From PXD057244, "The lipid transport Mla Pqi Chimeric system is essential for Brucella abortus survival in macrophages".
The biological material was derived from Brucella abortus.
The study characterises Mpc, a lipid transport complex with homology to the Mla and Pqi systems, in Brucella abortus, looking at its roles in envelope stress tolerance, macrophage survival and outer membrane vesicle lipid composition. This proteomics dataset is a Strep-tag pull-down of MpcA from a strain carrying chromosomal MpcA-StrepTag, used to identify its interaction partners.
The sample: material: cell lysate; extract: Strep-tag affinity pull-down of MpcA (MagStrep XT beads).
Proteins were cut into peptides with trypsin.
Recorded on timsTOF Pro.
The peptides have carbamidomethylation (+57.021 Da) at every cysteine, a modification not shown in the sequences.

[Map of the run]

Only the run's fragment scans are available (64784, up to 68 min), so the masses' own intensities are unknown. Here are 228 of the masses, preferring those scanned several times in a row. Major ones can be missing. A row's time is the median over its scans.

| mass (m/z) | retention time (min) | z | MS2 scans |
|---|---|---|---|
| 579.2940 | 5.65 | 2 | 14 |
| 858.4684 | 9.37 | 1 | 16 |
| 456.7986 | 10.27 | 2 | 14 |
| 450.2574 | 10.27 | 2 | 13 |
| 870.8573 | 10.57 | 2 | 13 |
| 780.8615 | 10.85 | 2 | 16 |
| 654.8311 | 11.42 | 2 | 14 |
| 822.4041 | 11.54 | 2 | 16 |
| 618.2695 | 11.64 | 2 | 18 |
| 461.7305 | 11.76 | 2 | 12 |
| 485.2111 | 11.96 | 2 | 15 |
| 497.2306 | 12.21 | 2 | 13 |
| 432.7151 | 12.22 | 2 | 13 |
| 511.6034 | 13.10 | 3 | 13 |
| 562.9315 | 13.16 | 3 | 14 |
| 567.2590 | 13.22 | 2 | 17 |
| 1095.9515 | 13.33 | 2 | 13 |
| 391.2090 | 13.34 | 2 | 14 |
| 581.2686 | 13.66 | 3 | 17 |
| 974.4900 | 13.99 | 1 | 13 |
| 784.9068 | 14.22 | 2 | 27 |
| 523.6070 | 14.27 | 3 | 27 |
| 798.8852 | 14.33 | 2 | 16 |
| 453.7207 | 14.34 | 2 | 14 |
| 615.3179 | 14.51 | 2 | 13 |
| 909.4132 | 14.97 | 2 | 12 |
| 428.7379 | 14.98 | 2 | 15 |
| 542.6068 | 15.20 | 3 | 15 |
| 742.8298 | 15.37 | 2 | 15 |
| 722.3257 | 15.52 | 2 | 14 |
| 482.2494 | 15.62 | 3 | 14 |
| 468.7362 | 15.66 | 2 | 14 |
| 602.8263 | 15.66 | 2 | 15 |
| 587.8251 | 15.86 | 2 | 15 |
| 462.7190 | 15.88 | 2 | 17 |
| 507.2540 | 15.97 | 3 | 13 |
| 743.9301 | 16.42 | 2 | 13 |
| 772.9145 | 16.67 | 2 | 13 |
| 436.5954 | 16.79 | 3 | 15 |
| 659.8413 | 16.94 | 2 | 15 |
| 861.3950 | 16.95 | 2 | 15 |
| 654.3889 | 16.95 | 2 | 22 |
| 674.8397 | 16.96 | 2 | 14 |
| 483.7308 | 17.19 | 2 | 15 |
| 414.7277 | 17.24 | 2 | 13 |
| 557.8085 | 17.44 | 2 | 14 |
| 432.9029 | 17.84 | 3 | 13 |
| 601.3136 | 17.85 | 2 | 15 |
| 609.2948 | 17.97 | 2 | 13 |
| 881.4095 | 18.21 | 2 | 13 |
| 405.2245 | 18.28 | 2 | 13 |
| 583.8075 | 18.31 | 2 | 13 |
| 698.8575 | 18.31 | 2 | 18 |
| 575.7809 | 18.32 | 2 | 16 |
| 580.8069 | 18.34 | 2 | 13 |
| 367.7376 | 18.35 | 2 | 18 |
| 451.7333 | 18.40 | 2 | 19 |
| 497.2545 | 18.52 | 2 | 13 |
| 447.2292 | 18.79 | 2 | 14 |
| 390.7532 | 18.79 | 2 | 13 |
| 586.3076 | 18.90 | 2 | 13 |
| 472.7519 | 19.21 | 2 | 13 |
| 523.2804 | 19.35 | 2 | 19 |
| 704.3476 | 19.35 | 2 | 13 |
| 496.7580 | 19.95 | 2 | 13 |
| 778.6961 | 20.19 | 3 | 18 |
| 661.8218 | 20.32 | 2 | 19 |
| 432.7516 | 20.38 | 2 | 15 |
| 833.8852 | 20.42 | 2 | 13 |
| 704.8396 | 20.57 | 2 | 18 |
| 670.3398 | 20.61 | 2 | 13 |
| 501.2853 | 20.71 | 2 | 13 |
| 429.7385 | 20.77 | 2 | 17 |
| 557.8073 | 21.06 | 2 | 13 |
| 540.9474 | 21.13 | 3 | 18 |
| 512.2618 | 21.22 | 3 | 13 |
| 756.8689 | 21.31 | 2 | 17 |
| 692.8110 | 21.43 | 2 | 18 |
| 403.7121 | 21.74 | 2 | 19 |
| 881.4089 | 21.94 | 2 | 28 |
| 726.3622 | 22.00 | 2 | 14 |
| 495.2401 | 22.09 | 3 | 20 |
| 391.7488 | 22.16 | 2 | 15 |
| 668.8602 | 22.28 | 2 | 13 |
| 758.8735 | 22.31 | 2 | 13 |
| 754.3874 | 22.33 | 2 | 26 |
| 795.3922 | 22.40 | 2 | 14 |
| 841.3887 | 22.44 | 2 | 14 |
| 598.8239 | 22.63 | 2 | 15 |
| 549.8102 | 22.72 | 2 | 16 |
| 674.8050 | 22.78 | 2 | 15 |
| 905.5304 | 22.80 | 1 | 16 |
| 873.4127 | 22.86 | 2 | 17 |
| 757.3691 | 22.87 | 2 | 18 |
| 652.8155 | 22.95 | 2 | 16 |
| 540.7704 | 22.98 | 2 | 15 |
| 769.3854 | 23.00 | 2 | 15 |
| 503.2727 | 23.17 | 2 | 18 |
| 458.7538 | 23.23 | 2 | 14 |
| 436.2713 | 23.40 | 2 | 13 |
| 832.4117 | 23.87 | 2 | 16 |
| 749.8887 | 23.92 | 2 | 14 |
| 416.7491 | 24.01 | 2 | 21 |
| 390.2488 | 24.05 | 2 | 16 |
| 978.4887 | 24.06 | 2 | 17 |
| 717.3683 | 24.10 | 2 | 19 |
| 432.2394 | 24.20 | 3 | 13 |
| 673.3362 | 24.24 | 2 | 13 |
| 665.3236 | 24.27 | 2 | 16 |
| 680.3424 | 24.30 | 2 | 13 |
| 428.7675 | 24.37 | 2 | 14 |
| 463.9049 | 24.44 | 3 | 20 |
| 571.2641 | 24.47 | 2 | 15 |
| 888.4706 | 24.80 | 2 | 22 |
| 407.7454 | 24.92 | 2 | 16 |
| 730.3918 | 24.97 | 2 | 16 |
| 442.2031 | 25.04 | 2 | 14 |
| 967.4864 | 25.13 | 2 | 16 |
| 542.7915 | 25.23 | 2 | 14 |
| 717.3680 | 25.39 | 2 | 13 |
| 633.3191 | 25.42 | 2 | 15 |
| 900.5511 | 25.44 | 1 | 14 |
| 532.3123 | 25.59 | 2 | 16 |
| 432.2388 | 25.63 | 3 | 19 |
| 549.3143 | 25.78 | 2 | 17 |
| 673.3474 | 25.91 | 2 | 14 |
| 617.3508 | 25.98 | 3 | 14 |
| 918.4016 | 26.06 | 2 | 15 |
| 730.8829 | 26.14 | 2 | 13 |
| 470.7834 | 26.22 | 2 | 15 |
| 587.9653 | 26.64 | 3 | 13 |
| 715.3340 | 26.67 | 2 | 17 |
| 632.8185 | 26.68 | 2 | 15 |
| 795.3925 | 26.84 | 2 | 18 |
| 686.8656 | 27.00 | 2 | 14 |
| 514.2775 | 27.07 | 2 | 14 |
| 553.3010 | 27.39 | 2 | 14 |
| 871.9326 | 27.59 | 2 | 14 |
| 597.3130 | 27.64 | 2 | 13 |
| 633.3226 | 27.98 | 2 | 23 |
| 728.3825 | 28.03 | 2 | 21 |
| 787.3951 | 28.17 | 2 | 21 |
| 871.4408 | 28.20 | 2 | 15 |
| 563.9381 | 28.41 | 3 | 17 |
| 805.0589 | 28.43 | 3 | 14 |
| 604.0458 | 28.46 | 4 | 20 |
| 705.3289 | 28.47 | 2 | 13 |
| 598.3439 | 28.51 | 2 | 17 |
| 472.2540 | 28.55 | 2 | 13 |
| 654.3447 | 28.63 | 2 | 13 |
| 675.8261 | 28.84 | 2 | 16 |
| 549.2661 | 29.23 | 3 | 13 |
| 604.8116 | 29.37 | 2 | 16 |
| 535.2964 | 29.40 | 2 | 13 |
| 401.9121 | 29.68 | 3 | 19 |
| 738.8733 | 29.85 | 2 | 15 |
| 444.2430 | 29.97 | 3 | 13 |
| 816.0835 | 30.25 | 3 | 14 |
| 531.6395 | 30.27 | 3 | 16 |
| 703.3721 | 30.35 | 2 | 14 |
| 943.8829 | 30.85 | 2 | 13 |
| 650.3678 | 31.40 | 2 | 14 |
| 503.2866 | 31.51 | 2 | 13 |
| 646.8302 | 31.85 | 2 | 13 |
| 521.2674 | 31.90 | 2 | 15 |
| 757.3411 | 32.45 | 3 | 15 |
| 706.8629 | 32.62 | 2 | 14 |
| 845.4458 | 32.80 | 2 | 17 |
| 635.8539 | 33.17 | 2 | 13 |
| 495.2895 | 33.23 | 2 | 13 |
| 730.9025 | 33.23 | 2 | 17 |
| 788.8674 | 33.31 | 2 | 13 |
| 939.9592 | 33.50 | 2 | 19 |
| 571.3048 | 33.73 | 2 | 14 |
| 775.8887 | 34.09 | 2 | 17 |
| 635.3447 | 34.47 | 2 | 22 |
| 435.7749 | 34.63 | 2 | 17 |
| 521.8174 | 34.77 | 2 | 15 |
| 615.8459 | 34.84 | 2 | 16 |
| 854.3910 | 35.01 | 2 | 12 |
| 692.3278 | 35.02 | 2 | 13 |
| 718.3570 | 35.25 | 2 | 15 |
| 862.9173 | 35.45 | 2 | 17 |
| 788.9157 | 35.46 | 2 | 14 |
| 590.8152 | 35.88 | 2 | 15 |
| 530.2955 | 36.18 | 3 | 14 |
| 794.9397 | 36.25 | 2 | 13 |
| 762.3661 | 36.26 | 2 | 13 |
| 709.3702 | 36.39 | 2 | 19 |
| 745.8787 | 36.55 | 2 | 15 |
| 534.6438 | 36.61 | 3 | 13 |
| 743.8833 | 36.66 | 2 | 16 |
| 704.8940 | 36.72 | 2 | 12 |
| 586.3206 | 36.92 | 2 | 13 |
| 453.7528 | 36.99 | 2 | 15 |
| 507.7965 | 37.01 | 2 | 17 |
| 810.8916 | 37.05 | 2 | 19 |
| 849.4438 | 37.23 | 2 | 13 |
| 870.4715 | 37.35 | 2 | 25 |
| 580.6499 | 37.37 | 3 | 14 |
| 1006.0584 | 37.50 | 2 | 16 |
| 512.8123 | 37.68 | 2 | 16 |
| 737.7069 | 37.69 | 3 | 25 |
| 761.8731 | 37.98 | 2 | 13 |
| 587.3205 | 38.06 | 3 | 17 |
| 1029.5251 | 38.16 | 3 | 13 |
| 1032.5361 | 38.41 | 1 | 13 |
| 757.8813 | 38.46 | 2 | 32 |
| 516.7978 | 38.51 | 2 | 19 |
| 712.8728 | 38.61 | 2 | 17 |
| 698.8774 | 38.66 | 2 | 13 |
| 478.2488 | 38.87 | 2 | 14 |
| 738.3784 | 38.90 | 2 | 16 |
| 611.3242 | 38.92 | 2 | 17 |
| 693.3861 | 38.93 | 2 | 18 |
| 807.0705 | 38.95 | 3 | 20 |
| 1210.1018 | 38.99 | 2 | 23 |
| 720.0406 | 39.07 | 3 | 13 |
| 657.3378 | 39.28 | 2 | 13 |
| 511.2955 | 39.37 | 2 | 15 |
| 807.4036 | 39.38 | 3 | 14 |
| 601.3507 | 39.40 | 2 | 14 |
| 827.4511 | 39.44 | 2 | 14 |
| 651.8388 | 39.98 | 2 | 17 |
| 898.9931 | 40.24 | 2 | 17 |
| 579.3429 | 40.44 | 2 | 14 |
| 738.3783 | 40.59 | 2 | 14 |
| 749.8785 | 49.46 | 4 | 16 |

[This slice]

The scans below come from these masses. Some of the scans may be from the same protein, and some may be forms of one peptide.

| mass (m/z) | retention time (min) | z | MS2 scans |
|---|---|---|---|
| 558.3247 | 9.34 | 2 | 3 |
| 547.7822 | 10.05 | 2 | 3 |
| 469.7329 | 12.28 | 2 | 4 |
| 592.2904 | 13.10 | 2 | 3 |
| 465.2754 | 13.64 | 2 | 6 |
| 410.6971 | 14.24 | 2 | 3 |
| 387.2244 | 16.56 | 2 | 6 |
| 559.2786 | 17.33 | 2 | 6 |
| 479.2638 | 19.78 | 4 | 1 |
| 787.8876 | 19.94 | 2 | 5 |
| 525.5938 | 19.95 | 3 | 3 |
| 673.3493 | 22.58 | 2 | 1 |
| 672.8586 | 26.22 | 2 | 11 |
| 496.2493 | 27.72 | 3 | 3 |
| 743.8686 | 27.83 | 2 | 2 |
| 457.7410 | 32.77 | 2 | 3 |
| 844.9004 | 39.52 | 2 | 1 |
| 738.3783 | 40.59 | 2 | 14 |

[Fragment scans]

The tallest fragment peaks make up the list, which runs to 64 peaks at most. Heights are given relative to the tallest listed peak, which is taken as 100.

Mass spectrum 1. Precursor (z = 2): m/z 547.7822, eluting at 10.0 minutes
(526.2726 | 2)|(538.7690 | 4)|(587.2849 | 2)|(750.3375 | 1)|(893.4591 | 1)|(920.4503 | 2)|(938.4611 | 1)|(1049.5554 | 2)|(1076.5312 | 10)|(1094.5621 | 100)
Putative peptide: RATEEYVAR
Probability correct: 90%
Fragment ions: 938.4611 y8, 587.2849 b5, 750.3375 b6, 920.4503 b8, 538.7690 precursor-H2O(2+), 1094.5621 precursor

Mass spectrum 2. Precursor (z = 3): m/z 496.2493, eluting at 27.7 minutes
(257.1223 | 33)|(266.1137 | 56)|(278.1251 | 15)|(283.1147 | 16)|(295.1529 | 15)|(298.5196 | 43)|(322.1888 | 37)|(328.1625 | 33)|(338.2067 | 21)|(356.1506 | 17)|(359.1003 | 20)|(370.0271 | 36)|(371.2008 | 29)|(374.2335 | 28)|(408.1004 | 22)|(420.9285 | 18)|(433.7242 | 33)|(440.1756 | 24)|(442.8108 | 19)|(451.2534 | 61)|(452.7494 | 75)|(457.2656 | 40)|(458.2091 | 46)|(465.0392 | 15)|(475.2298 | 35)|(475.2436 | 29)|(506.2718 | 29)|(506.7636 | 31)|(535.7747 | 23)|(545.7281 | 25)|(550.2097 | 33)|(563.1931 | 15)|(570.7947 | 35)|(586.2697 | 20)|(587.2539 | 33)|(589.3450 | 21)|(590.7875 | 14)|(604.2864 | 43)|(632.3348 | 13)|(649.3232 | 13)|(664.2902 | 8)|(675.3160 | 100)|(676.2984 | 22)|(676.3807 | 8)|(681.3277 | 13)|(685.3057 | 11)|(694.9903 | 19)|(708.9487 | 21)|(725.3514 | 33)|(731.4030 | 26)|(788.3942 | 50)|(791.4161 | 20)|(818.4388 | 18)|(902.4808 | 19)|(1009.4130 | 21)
Putative peptide: EEAQQLLAEYHR
Probability correct: 90%
Fragment ions: 475.2436 y3, 604.2864 y4, 675.3160 y5, 788.3942 y6, 451.2534 y7(2+), 295.1529 y2-NH3, 458.2091 y3-NH3, 586.2697 y4-H2O, 587.2539 y4-NH3, 506.2718 y8-H2O(2+), 506.7636 y8-NH3(2+), 570.7947 y9-NH3(2+), 440.1756 b4-H2O, 681.3277 b6-H2O, 328.1625 internal AQQ

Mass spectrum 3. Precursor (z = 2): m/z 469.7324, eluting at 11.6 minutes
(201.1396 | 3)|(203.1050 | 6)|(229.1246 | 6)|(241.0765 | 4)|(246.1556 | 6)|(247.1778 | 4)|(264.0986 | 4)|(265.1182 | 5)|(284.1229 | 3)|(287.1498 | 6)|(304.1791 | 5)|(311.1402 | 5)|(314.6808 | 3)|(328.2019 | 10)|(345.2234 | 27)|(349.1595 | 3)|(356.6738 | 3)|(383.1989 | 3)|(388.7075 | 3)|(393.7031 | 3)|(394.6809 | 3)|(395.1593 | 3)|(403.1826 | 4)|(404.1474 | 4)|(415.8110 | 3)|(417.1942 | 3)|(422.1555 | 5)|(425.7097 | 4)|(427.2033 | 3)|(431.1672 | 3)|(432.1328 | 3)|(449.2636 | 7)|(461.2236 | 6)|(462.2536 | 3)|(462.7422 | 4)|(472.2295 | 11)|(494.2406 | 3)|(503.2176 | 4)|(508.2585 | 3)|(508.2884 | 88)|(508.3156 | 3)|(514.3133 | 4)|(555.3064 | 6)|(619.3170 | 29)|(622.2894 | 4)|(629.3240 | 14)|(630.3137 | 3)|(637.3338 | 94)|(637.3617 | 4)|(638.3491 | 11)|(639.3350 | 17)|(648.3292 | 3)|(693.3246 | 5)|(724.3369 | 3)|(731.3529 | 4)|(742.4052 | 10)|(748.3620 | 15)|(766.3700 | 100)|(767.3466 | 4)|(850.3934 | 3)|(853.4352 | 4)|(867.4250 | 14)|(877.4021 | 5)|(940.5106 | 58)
Putative peptide: ATEEYVAR
Probability correct: 99%
Fragment ions: 246.1556 y2, 345.2234 y3, 508.2884 y4, 637.3338 y5, 766.3700 y6, 867.4250 y7, 328.2019 y3-NH3, 619.3170 y5-H2O, 748.3620 y6-H2O, 850.3934 y7-NH3, 284.1229 b3-H2O, 461.2236 precursor-NH3(2+), 404.1474 internal EEY-H2O, 422.1555 internal EEY

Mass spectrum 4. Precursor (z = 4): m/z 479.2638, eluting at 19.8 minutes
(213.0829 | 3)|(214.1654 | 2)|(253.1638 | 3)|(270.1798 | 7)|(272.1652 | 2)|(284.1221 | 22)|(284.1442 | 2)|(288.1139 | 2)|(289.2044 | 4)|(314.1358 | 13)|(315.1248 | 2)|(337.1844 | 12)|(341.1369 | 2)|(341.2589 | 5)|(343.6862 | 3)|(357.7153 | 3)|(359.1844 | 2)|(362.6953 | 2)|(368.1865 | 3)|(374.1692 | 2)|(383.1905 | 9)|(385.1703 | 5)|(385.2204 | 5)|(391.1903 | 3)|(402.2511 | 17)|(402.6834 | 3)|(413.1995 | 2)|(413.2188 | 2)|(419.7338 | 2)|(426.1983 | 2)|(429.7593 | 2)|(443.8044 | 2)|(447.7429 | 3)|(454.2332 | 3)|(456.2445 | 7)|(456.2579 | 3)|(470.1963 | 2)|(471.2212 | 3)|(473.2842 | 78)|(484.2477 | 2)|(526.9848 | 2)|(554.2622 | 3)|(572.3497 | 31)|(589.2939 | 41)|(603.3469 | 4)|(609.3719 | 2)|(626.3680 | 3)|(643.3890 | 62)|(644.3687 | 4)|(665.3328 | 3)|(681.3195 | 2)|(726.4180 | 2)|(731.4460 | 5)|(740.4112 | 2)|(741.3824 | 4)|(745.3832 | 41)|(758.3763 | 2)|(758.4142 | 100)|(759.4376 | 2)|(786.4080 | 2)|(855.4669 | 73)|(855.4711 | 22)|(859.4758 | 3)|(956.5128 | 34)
Putative peptide: LAEQKIATAETDAINAVR
Probability correct: 60%
Fragment ions: 572.3497 y5, 643.3890 y6, 758.4142 y7, 859.4758 y8, 626.3680 y6-NH3, 740.4112 y7-H2O, 741.3824 y7-NH3, 419.7338 b8-NH3(2+)
Apparently also in the isolation window: TPDAVANLR/2 at m/z 478.76, with 314.1358 b3, 385.1703 b4, 473.2842 y4, 855.4669 y8

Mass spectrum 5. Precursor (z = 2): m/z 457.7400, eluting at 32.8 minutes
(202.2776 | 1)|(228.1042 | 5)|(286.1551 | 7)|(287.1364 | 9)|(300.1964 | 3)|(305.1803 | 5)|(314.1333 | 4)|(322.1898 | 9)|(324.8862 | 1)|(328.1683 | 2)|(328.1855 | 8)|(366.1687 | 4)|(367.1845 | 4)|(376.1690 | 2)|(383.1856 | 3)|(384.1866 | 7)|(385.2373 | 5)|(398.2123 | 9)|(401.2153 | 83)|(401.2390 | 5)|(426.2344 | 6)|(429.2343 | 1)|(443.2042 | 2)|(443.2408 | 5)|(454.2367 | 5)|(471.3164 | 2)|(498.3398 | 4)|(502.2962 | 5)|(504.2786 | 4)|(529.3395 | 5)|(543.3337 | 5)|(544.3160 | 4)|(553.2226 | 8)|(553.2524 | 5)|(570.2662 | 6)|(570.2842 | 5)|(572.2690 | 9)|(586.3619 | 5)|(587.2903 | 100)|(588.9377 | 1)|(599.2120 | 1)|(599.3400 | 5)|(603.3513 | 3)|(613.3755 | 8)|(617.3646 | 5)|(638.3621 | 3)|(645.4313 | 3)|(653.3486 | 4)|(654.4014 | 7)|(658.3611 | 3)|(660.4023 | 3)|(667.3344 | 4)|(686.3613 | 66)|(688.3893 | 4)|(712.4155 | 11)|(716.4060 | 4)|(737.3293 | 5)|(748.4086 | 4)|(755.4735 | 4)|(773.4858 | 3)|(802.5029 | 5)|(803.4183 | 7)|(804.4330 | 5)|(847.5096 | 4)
Putative peptide: DLVWPER
Probability correct: 90%
Fragment ions: 401.2153 y3, 587.2903 y4, 686.3613 y5, 328.1855 b3, 286.1551 y2-H2O, 287.1364 y2-NH3, 384.1866 y3-NH3, 570.2662 y4-NH3, 300.1964 a3

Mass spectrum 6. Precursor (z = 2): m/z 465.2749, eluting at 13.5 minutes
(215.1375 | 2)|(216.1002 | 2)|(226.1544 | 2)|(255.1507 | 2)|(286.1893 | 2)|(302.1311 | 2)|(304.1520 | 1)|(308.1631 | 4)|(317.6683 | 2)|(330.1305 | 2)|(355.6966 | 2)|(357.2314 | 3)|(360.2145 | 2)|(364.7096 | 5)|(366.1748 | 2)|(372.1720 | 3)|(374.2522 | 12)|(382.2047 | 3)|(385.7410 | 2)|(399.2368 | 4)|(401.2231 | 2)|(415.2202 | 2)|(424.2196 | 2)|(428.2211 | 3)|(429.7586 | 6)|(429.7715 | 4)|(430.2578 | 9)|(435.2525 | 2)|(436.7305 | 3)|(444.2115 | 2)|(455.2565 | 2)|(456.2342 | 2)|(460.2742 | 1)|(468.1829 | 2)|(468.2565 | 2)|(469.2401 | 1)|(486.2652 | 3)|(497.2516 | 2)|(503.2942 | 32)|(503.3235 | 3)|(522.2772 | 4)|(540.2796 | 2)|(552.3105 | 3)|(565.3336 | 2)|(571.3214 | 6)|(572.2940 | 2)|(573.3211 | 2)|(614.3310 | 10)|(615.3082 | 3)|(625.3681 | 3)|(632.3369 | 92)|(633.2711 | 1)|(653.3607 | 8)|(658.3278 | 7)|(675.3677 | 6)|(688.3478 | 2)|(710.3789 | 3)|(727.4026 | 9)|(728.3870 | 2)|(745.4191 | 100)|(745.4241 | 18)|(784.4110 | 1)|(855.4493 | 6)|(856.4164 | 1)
Putative peptide: ALLEEAKR
Probability correct: 99%
Fragment ions: 374.2522 y3, 503.2942 y4, 632.3369 y5, 745.4191 y6, 429.7586 y7(2+), 286.1893 y2-NH3, 486.2652 y4-NH3, 614.3310 y5-H2O, 615.3082 y5-NH3, 308.1631 y5-NH3(2+), 727.4026 y6-H2O, 728.3870 y6-NH3, 330.1305 internal EEA

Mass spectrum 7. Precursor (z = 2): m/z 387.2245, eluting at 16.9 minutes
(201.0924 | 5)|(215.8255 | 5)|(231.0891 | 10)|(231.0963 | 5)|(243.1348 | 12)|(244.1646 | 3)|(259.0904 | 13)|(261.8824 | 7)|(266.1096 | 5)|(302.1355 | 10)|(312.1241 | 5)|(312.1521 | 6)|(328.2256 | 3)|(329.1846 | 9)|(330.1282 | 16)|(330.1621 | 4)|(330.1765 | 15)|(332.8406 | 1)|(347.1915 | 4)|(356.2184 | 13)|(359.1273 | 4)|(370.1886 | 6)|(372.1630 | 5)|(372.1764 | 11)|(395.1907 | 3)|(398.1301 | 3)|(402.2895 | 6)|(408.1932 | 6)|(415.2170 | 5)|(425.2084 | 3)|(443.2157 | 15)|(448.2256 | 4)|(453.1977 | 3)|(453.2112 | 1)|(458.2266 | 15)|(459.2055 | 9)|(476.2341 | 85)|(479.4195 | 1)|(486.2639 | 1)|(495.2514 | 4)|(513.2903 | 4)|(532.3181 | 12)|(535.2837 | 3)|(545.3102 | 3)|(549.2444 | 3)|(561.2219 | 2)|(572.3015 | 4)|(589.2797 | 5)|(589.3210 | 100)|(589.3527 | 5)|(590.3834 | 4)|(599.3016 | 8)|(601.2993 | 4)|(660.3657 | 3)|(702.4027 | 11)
Against scan 6, the neutral mass is about 156.10 Da lighter. Shifted by that mass: that scan's y4 to 347.1915 (y3 here), y5 to 476.2341 (y4 here), y6 to 589.3210 (y5 here).
Putative peptide: ALLEEAK
Probability correct: 95%
Fragment ions: 347.1915 y3, 476.2341 y4, 589.3210 y5, 702.4027 y6, 329.1846 y3-H2O, 330.1621 y3-NH3, 458.2266 y4-H2O, 459.2055 y4-NH3, 572.3015 y5-NH3, 231.0963 internal EE-CO, 243.1348 internal LE, 259.0904 internal EE, 330.1282 internal EEA, 356.2184 internal LLE, 372.1764 internal LEE, 443.2157 internal LEEA

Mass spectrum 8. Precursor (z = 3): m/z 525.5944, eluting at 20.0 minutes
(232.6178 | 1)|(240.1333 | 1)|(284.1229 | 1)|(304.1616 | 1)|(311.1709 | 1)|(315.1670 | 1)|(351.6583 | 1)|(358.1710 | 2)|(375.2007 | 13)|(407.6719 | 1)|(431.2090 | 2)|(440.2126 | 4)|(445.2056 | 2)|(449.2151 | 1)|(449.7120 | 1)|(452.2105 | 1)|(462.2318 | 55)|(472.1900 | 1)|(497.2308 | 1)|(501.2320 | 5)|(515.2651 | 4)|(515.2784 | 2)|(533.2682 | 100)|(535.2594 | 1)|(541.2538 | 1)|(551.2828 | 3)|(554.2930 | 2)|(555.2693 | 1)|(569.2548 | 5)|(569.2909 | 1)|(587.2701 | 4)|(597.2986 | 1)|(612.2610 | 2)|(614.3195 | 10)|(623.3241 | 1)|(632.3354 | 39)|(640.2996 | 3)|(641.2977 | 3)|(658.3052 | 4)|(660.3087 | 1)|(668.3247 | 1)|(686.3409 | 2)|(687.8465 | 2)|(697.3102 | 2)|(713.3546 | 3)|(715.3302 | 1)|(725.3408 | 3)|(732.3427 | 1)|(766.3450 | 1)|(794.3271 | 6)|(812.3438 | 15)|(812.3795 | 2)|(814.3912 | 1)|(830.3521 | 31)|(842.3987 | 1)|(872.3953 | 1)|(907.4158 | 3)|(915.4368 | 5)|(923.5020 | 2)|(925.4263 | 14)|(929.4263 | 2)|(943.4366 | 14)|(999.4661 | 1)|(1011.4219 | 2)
Putative peptide: EAEKEAGDIVASAER
Probability correct: 99%
Fragment ions: 304.1616 y2, 375.2007 y3, 462.2318 y4, 533.2682 y5, 632.3354 y6, 623.3241 y12(2+), 687.8465 y13(2+), 587.2701 b5, 658.3052 b6, 715.3302 b7, 358.1710 b7(2+), 830.3521 b8, 943.4366 b9, 445.2056 y4-NH3, 614.3195 y6-H2O, 440.2126 b4-H2O, 569.2548 b5-H2O, 640.2996 b6-H2O, 697.3102 b7-H2O, 812.3438 b8-H2O, 925.4263 b9-H2O, 915.4368 a9

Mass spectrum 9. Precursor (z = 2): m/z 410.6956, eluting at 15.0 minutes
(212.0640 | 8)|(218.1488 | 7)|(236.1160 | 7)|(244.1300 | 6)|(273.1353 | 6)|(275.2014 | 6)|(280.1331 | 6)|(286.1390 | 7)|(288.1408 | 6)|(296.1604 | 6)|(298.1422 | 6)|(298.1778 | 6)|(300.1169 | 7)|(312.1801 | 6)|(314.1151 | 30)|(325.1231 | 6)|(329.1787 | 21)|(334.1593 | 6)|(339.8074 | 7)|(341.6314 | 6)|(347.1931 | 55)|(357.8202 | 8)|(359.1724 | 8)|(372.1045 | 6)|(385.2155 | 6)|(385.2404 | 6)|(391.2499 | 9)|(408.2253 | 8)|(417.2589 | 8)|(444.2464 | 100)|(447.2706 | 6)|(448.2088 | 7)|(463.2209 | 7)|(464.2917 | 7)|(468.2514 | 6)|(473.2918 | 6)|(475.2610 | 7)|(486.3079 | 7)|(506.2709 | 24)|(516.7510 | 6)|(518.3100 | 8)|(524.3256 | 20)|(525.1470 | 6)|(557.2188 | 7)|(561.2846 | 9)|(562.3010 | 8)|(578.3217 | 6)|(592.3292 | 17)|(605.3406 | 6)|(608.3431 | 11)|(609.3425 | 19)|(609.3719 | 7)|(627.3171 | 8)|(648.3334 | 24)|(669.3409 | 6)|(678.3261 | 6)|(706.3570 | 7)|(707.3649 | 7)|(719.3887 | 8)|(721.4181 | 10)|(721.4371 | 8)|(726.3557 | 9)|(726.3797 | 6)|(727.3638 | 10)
Putative peptide: DGGFPEAK
Probability correct: 99%
Fragment ions: 218.1488 y2, 347.1931 y3, 444.2464 y4, 296.1604 y5(2+), 648.3334 y6, 329.1787 y3-H2O, 212.0640 b3-H2O, 298.1422 internal PEA, 359.1724 internal GGFP

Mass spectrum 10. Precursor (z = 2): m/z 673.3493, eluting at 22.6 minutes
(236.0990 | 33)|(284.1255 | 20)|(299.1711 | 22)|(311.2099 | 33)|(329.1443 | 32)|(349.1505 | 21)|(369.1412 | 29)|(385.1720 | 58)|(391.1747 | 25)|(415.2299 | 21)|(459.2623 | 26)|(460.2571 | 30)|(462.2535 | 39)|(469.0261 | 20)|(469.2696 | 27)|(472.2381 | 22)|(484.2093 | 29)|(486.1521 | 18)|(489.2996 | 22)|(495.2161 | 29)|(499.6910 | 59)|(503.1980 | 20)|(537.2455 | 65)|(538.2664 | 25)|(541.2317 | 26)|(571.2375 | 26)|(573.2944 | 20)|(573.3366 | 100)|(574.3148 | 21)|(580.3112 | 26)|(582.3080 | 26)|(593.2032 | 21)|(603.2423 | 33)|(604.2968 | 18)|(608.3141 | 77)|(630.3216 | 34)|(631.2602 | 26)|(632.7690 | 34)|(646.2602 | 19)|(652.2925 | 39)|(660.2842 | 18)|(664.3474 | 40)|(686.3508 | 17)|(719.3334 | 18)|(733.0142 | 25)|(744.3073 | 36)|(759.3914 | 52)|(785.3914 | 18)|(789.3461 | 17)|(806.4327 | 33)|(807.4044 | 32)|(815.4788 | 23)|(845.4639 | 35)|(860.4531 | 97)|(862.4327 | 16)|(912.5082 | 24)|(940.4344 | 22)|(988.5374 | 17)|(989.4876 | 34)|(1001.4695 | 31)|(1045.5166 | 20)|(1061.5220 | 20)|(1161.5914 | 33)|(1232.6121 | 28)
Putative peptide: IATAETDAIN[+0.9840]AVR
Probability correct: 90%
Fragment ions: 460.2571 y4, 573.3366 y5, 759.3914 y7, 860.4531 y8, 989.4876 y9, 1161.5914 y11, 1232.6121 y12, 1001.4695 b10, 664.3474 precursor-H2O(2+)

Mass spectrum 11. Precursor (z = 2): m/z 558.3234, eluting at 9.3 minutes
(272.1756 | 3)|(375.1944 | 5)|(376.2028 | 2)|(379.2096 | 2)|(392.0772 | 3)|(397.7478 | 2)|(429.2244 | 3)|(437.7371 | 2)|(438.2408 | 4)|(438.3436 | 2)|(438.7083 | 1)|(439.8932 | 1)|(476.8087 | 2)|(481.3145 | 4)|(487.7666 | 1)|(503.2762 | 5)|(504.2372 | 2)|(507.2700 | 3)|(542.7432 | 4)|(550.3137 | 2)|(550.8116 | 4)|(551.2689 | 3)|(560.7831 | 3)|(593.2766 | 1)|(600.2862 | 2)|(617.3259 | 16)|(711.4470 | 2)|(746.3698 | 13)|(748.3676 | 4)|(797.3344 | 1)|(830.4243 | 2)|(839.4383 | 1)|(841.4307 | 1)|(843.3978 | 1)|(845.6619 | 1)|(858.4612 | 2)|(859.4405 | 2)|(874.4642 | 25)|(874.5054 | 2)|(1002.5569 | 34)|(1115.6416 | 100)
Putative peptide: IKKELEEAR
Probability correct: 99%
Fragment ions: 375.1944 y3, 504.2372 y4, 617.3259 y5, 746.3698 y6, 874.4642 y7, 437.7371 y7(2+), 1002.5569 y8, 429.2244 y7-NH3(2+), 481.3145 b4-H2O, 1115.6416 precursor

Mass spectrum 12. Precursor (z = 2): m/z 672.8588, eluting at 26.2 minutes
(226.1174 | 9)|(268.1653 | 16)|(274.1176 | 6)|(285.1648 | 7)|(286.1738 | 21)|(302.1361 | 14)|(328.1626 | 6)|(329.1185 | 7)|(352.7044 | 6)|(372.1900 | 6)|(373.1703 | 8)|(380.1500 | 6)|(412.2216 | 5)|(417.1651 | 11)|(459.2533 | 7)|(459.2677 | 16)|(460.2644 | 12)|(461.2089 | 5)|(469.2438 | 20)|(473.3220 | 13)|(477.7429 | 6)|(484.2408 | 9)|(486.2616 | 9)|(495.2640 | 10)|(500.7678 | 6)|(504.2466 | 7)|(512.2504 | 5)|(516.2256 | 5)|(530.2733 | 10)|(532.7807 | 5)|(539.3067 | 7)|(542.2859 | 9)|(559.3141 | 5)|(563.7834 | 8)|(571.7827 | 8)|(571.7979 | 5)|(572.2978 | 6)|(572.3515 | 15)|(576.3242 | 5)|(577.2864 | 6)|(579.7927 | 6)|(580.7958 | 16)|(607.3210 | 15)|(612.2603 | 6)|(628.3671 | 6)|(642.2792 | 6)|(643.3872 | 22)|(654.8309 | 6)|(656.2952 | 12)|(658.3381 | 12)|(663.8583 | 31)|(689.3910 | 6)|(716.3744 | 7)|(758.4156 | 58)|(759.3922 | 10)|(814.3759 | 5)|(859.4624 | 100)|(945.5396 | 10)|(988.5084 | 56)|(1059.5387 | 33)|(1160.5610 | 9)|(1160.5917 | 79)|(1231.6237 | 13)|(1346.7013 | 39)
Compared with scan 10, this peptide measures about 0.98 Da lighter. Shifted by that mass: scan 10's y4 to 459.2677, y5 to 572.3515, y7 to 758.4156, y8 to 859.4624, y9 to 988.5084.
Putative peptide: IATAETDAINAVR
Probability correct: 99%
Fragment ions: 459.2677 y4, 572.3515 y5, 643.3872 y6, 758.4156 y7, 859.4624 y8, 988.5084 y9, 1059.5387 y10, 530.2733 y10(2+), 1160.5917 y11, 580.7958 y11(2+), 1231.6237 y12, 286.1738 b3, 486.2616 b5, 571.7979 y11-H2O(2+), 607.3210 y12-H2O(2+), 268.1653 b3-H2O, 663.8583 precursor-H2O(2+), 302.1361 internal TAE, 373.1703 internal ATAE, 572.2978 y11-H2O(2+) iso1

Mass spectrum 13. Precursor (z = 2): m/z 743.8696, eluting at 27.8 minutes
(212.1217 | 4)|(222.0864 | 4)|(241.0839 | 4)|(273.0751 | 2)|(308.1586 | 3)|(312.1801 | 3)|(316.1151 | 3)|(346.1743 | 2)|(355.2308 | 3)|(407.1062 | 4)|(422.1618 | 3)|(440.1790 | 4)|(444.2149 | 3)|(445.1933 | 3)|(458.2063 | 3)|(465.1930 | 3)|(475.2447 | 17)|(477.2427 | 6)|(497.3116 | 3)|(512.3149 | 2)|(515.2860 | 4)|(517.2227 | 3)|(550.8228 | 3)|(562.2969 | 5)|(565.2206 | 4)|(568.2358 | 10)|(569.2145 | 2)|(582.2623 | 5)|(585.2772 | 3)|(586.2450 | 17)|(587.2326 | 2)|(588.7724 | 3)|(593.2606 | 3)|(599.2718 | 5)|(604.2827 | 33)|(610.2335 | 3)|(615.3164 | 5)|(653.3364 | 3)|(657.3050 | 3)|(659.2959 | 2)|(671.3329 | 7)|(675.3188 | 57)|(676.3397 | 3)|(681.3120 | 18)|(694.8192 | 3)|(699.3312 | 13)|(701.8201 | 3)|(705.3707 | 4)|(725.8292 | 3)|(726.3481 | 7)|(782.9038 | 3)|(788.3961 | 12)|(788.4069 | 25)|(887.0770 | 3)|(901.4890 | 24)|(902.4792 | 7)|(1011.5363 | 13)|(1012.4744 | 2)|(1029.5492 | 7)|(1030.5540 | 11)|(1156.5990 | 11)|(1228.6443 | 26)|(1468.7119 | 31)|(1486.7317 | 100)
Same neutral mass as scan 2, at another charge and at about the same time. The peaks in common include scan 2's y3, y4, y5 and y6.
Putative peptide: EEAQQLLAEYHR
Probability correct: 99%
Fragment ions: 312.1801 y2, 475.2447 y3, 604.2827 y4, 675.3188 y5, 788.4069 y6, 901.4890 y7, 1029.5492 y8, 515.2860 y8(2+), 1228.6443 y10, 586.2450 b5, 699.3312 b6, 458.2063 y3-NH3, 657.3050 y5-H2O, 1011.5363 y8-H2O, 241.0839 b2-H2O, 440.1790 b4-H2O, 568.2358 b5-H2O, 569.2145 b5-NH3, 681.3120 b6-H2O, 671.3329 a6, 1486.7317 precursor

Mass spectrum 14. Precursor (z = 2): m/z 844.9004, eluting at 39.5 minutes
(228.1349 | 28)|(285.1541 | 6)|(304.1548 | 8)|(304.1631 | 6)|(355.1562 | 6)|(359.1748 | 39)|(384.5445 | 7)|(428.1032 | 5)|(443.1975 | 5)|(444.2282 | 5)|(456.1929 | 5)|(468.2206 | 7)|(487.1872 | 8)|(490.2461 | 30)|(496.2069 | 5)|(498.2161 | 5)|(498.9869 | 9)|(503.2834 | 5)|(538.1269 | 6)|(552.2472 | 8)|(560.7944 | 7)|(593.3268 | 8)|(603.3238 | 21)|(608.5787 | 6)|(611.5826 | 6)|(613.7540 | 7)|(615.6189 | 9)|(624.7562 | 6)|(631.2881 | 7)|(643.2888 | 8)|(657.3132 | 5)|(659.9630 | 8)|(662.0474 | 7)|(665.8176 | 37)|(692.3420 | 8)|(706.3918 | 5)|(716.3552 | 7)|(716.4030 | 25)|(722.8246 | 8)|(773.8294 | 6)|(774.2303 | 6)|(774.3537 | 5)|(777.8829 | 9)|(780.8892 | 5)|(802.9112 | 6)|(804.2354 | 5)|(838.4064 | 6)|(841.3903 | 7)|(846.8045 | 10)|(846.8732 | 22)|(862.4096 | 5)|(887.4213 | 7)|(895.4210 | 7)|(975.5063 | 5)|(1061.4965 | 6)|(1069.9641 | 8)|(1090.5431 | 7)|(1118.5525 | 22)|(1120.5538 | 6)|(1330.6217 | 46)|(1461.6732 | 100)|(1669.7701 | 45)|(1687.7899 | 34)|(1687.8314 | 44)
Putative peptide: VQMPDGSEELIWER
Probability correct: 99%
Fragment ions: 304.1631 y2, 490.2461 y3, 603.3238 y4, 716.4030 y5, 1118.5525 y9, 1330.6217 y11, 665.8176 y11(2+), 1461.6732 y12, 228.1349 b2, 359.1748 b3, 657.3132 y11-NH3(2+), 722.8246 y12-NH3(2+)

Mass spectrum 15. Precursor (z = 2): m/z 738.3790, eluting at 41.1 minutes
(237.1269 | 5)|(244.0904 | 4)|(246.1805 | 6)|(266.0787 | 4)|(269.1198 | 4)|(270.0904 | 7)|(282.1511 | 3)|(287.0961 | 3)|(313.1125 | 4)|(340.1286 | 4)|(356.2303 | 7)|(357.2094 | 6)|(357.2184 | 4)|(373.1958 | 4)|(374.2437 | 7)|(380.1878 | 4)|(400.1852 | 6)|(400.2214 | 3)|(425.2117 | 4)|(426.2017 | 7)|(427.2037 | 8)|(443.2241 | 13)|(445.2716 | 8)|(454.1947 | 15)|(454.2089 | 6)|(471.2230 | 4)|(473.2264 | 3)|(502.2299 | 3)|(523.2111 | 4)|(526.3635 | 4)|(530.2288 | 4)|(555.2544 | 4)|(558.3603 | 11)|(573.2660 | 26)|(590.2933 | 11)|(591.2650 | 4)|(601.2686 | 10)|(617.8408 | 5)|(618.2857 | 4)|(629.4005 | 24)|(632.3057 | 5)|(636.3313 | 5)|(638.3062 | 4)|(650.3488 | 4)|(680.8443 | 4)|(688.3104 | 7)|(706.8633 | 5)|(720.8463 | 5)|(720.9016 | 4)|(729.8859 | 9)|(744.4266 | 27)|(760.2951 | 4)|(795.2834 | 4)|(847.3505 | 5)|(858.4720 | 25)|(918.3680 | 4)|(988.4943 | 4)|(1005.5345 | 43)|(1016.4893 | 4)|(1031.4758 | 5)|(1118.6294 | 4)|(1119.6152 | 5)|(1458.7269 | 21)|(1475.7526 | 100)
Putative peptide: ADGNLFNDALAQVK
Probability correct: 99%
Fragment ions: 246.1805 y2, 374.2437 y3, 445.2716 y4, 558.3603 y5, 629.4005 y6, 744.4266 y7, 858.4720 y8, 1005.5345 y9, 1118.6294 y10, 244.0904 b3, 471.2230 b5, 618.2857 b6, 847.3505 b8, 1031.4758 b10, 356.2303 y3-H2O, 357.2094 y3-NH3, 988.4943 y9-NH3, 636.3313 y12-H2O(2+), 340.1286 b4-H2O, 454.1947 b5-NH3, 601.2686 b6-NH3, 443.2241 a5, 590.2933 a6, 1475.7526 precursor, 287.0961 internal DGN, 400.1852 internal DGNL

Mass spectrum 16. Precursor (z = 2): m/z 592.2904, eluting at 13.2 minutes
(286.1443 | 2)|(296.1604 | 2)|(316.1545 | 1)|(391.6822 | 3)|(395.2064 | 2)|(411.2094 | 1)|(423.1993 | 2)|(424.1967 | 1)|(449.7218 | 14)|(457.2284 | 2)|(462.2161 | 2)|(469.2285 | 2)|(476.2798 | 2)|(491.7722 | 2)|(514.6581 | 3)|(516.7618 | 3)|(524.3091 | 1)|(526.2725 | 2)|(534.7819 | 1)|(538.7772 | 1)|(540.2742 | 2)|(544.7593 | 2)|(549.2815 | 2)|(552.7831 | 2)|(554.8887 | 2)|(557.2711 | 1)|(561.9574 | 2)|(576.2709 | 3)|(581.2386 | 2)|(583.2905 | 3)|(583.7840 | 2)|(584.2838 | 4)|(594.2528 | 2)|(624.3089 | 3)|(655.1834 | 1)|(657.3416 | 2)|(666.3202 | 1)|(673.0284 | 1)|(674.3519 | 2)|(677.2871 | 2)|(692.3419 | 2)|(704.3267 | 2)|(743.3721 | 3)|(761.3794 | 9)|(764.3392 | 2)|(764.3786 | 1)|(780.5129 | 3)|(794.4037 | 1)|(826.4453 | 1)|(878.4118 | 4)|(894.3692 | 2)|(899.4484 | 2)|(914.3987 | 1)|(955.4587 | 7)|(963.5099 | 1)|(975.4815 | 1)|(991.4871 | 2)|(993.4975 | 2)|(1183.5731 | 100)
Putative peptide: DLGHSDRPISS
Probability correct: 99%
Fragment ions: 674.3519 y6, 761.3794 y7, 449.7218 y8(2+), 955.4587 y9, 534.7819 y10(2+), 286.1443 b3, 423.1993 b4, 878.4118 b8, 991.4871 b9, 743.3721 y7-H2O, 469.2285 y9-H2O(2+), 764.3392 b7-NH3, 395.2064 a4, 583.2905 precursor-H2O(2+), 583.7840 precursor-NH3(2+), 1183.5731 precursor

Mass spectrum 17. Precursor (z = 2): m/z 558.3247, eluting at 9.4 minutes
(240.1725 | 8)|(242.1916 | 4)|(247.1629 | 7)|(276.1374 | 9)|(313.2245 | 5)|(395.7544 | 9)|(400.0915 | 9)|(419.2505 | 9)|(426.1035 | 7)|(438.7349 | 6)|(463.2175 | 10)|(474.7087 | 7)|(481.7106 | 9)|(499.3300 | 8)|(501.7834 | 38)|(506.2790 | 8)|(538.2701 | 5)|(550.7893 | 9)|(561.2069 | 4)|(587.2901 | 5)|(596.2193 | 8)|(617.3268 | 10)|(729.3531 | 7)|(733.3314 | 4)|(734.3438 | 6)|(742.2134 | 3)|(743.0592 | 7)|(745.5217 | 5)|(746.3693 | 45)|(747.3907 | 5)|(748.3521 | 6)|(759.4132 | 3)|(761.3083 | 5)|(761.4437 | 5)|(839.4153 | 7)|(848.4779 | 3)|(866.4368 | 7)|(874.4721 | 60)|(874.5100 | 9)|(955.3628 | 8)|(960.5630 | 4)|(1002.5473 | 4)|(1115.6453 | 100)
Same precursor as scan 11 and at about the same time. The peaks in common include that scan's y5, y6, y7 and y8.
Putative peptide: IKKELEEAR
Probability correct: 99%
Fragment ions: 617.3268 y5, 746.3693 y6, 874.4721 y7, 1002.5473 y8, 501.7834 y8(2+), 499.3300 b4, 729.3531 y6-NH3, 1115.6453 precursor

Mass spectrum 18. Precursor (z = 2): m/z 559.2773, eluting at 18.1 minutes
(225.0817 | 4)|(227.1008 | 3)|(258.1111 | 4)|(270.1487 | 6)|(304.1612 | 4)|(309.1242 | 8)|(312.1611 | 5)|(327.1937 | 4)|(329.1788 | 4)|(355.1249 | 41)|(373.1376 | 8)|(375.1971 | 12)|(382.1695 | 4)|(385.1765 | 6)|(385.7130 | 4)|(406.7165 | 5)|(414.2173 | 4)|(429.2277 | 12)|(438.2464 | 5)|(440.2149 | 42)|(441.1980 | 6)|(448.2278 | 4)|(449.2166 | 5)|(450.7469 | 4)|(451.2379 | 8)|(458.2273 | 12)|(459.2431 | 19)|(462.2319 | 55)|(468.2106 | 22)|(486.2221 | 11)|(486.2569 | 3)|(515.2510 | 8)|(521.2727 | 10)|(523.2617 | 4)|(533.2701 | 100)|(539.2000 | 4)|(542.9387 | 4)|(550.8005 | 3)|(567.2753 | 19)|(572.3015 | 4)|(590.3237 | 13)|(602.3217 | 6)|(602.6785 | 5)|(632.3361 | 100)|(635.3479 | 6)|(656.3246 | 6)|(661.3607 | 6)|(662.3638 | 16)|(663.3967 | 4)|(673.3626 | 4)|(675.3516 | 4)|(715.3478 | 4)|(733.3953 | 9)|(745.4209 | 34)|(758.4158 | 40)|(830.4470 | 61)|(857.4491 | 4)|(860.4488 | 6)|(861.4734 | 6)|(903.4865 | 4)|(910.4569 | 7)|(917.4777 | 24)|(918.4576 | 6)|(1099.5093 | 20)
Relative to scan 8, this peptide measures about 457.22 Da lighter. Shared peaks include that scan's y2, y3, y4, y5 and y6. Shifted by that mass, divided by the ion's charge: that scan's b7 to 258.1111 (b3 here), b8 to 373.1376 (b4 here), b9 to 486.2221 (b5 here), y13(2+) to 459.2431 (y9(2+) here).
Putative peptide: EAGDIVASAER
Probability correct: 99%
Fragment ions: 304.1612 y2, 375.1971 y3, 462.2319 y4, 533.2701 y5, 632.3361 y6, 745.4209 y7, 860.4488 y8, 917.4777 y9, 459.2431 y9(2+), 258.1111 b3, 373.1376 b4, 486.2221 b5, 656.3246 b7, 515.2510 y5-H2O, 355.1249 b4-H2O, 468.2106 b5-H2O, 567.2753 b6-H2O, 458.2273 a5

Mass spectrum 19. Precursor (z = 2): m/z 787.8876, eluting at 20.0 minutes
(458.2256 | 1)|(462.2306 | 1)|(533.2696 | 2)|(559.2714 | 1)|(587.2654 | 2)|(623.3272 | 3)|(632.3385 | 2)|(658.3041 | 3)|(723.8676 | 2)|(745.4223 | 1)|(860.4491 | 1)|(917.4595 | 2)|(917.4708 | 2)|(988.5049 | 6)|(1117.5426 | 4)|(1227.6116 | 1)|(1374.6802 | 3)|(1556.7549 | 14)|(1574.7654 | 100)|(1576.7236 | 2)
The same neutral mass as scan 8, in a different charge state and at about the same time. The peaks in common include that scan's b5, b6, y4, y5, y6 and y12(2+).
Putative peptide: EAEKEAGDIVASAER
Probability correct: 99%
Fragment ions: 462.2306 y4, 533.2696 y5, 632.3385 y6, 745.4223 y7, 860.4491 y8, 917.4708 y9, 988.5049 y10, 1117.5426 y11, 559.2714 y11(2+), 623.3272 y12(2+), 1374.6802 y13, 458.2256 b4, 587.2654 b5, 658.3041 b6, 1574.7654 precursor

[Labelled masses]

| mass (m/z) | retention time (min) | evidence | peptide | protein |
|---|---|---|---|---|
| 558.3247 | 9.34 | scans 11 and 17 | IKKELEEAR | atpF2 |
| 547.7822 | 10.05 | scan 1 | RATEEYVAR | atpF2 |
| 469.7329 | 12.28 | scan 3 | ATEEYVAR | atpF2 |
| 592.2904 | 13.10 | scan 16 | DLGHSDRPISS | Uncharacterized protein (Q576S7) |
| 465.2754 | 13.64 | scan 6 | ALLEEAKR | atpF2 |
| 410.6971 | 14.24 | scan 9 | DGGFPEAK | Uncharacterized protein (Q576S7) |
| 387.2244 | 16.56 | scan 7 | ALLEEAK | atpF2 |
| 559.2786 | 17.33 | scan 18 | EAGDIVASAER | atpF2 |
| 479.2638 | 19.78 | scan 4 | LAEQKIATAETDAINAVR (uncertain) | atpF2, if the peptide is right |
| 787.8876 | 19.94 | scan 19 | EAEKEAGDIVASAER | atpF2 |
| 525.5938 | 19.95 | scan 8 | EAEKEAGDIVASAER | atpF2 |
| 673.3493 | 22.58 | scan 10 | IATAETDAIN[+0.9840]AVR | atpF2 |
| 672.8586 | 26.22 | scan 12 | IATAETDAINAVR | atpF2 |
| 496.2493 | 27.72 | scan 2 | EEAQQLLAEYHR | atpF2 |
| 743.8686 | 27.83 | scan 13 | EEAQQLLAEYHR | atpF2 |
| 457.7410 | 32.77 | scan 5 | DLVWPER | Uncharacterized protein (Q576S7) |
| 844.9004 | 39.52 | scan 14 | VQMPDGSEELIWER | Uncharacterized protein (Q576S7) |
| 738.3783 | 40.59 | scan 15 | ADGNLFNDALAQVK | atpF2 |

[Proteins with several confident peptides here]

- Scans 1, 2, 3, 6, 7, 8, 10, 11, 12, 13, 15, 17, 18 and 19: 10 peptides of ATP synthase subunit b 2 (atpF2, Q2YMC4). These scans cover residues 38-46, 50-61, 65-79, 83-98, 107-119 and 142-155 of its 159 residues. Scan 4 may belong here too.
- Scans 5, 9, 14 and 16: 4 peptides of Uncharacterized protein (BruAb2_0977, Q576S7). These scans cover residues 53-66, 69-76 and 84-101 of its 101 residues.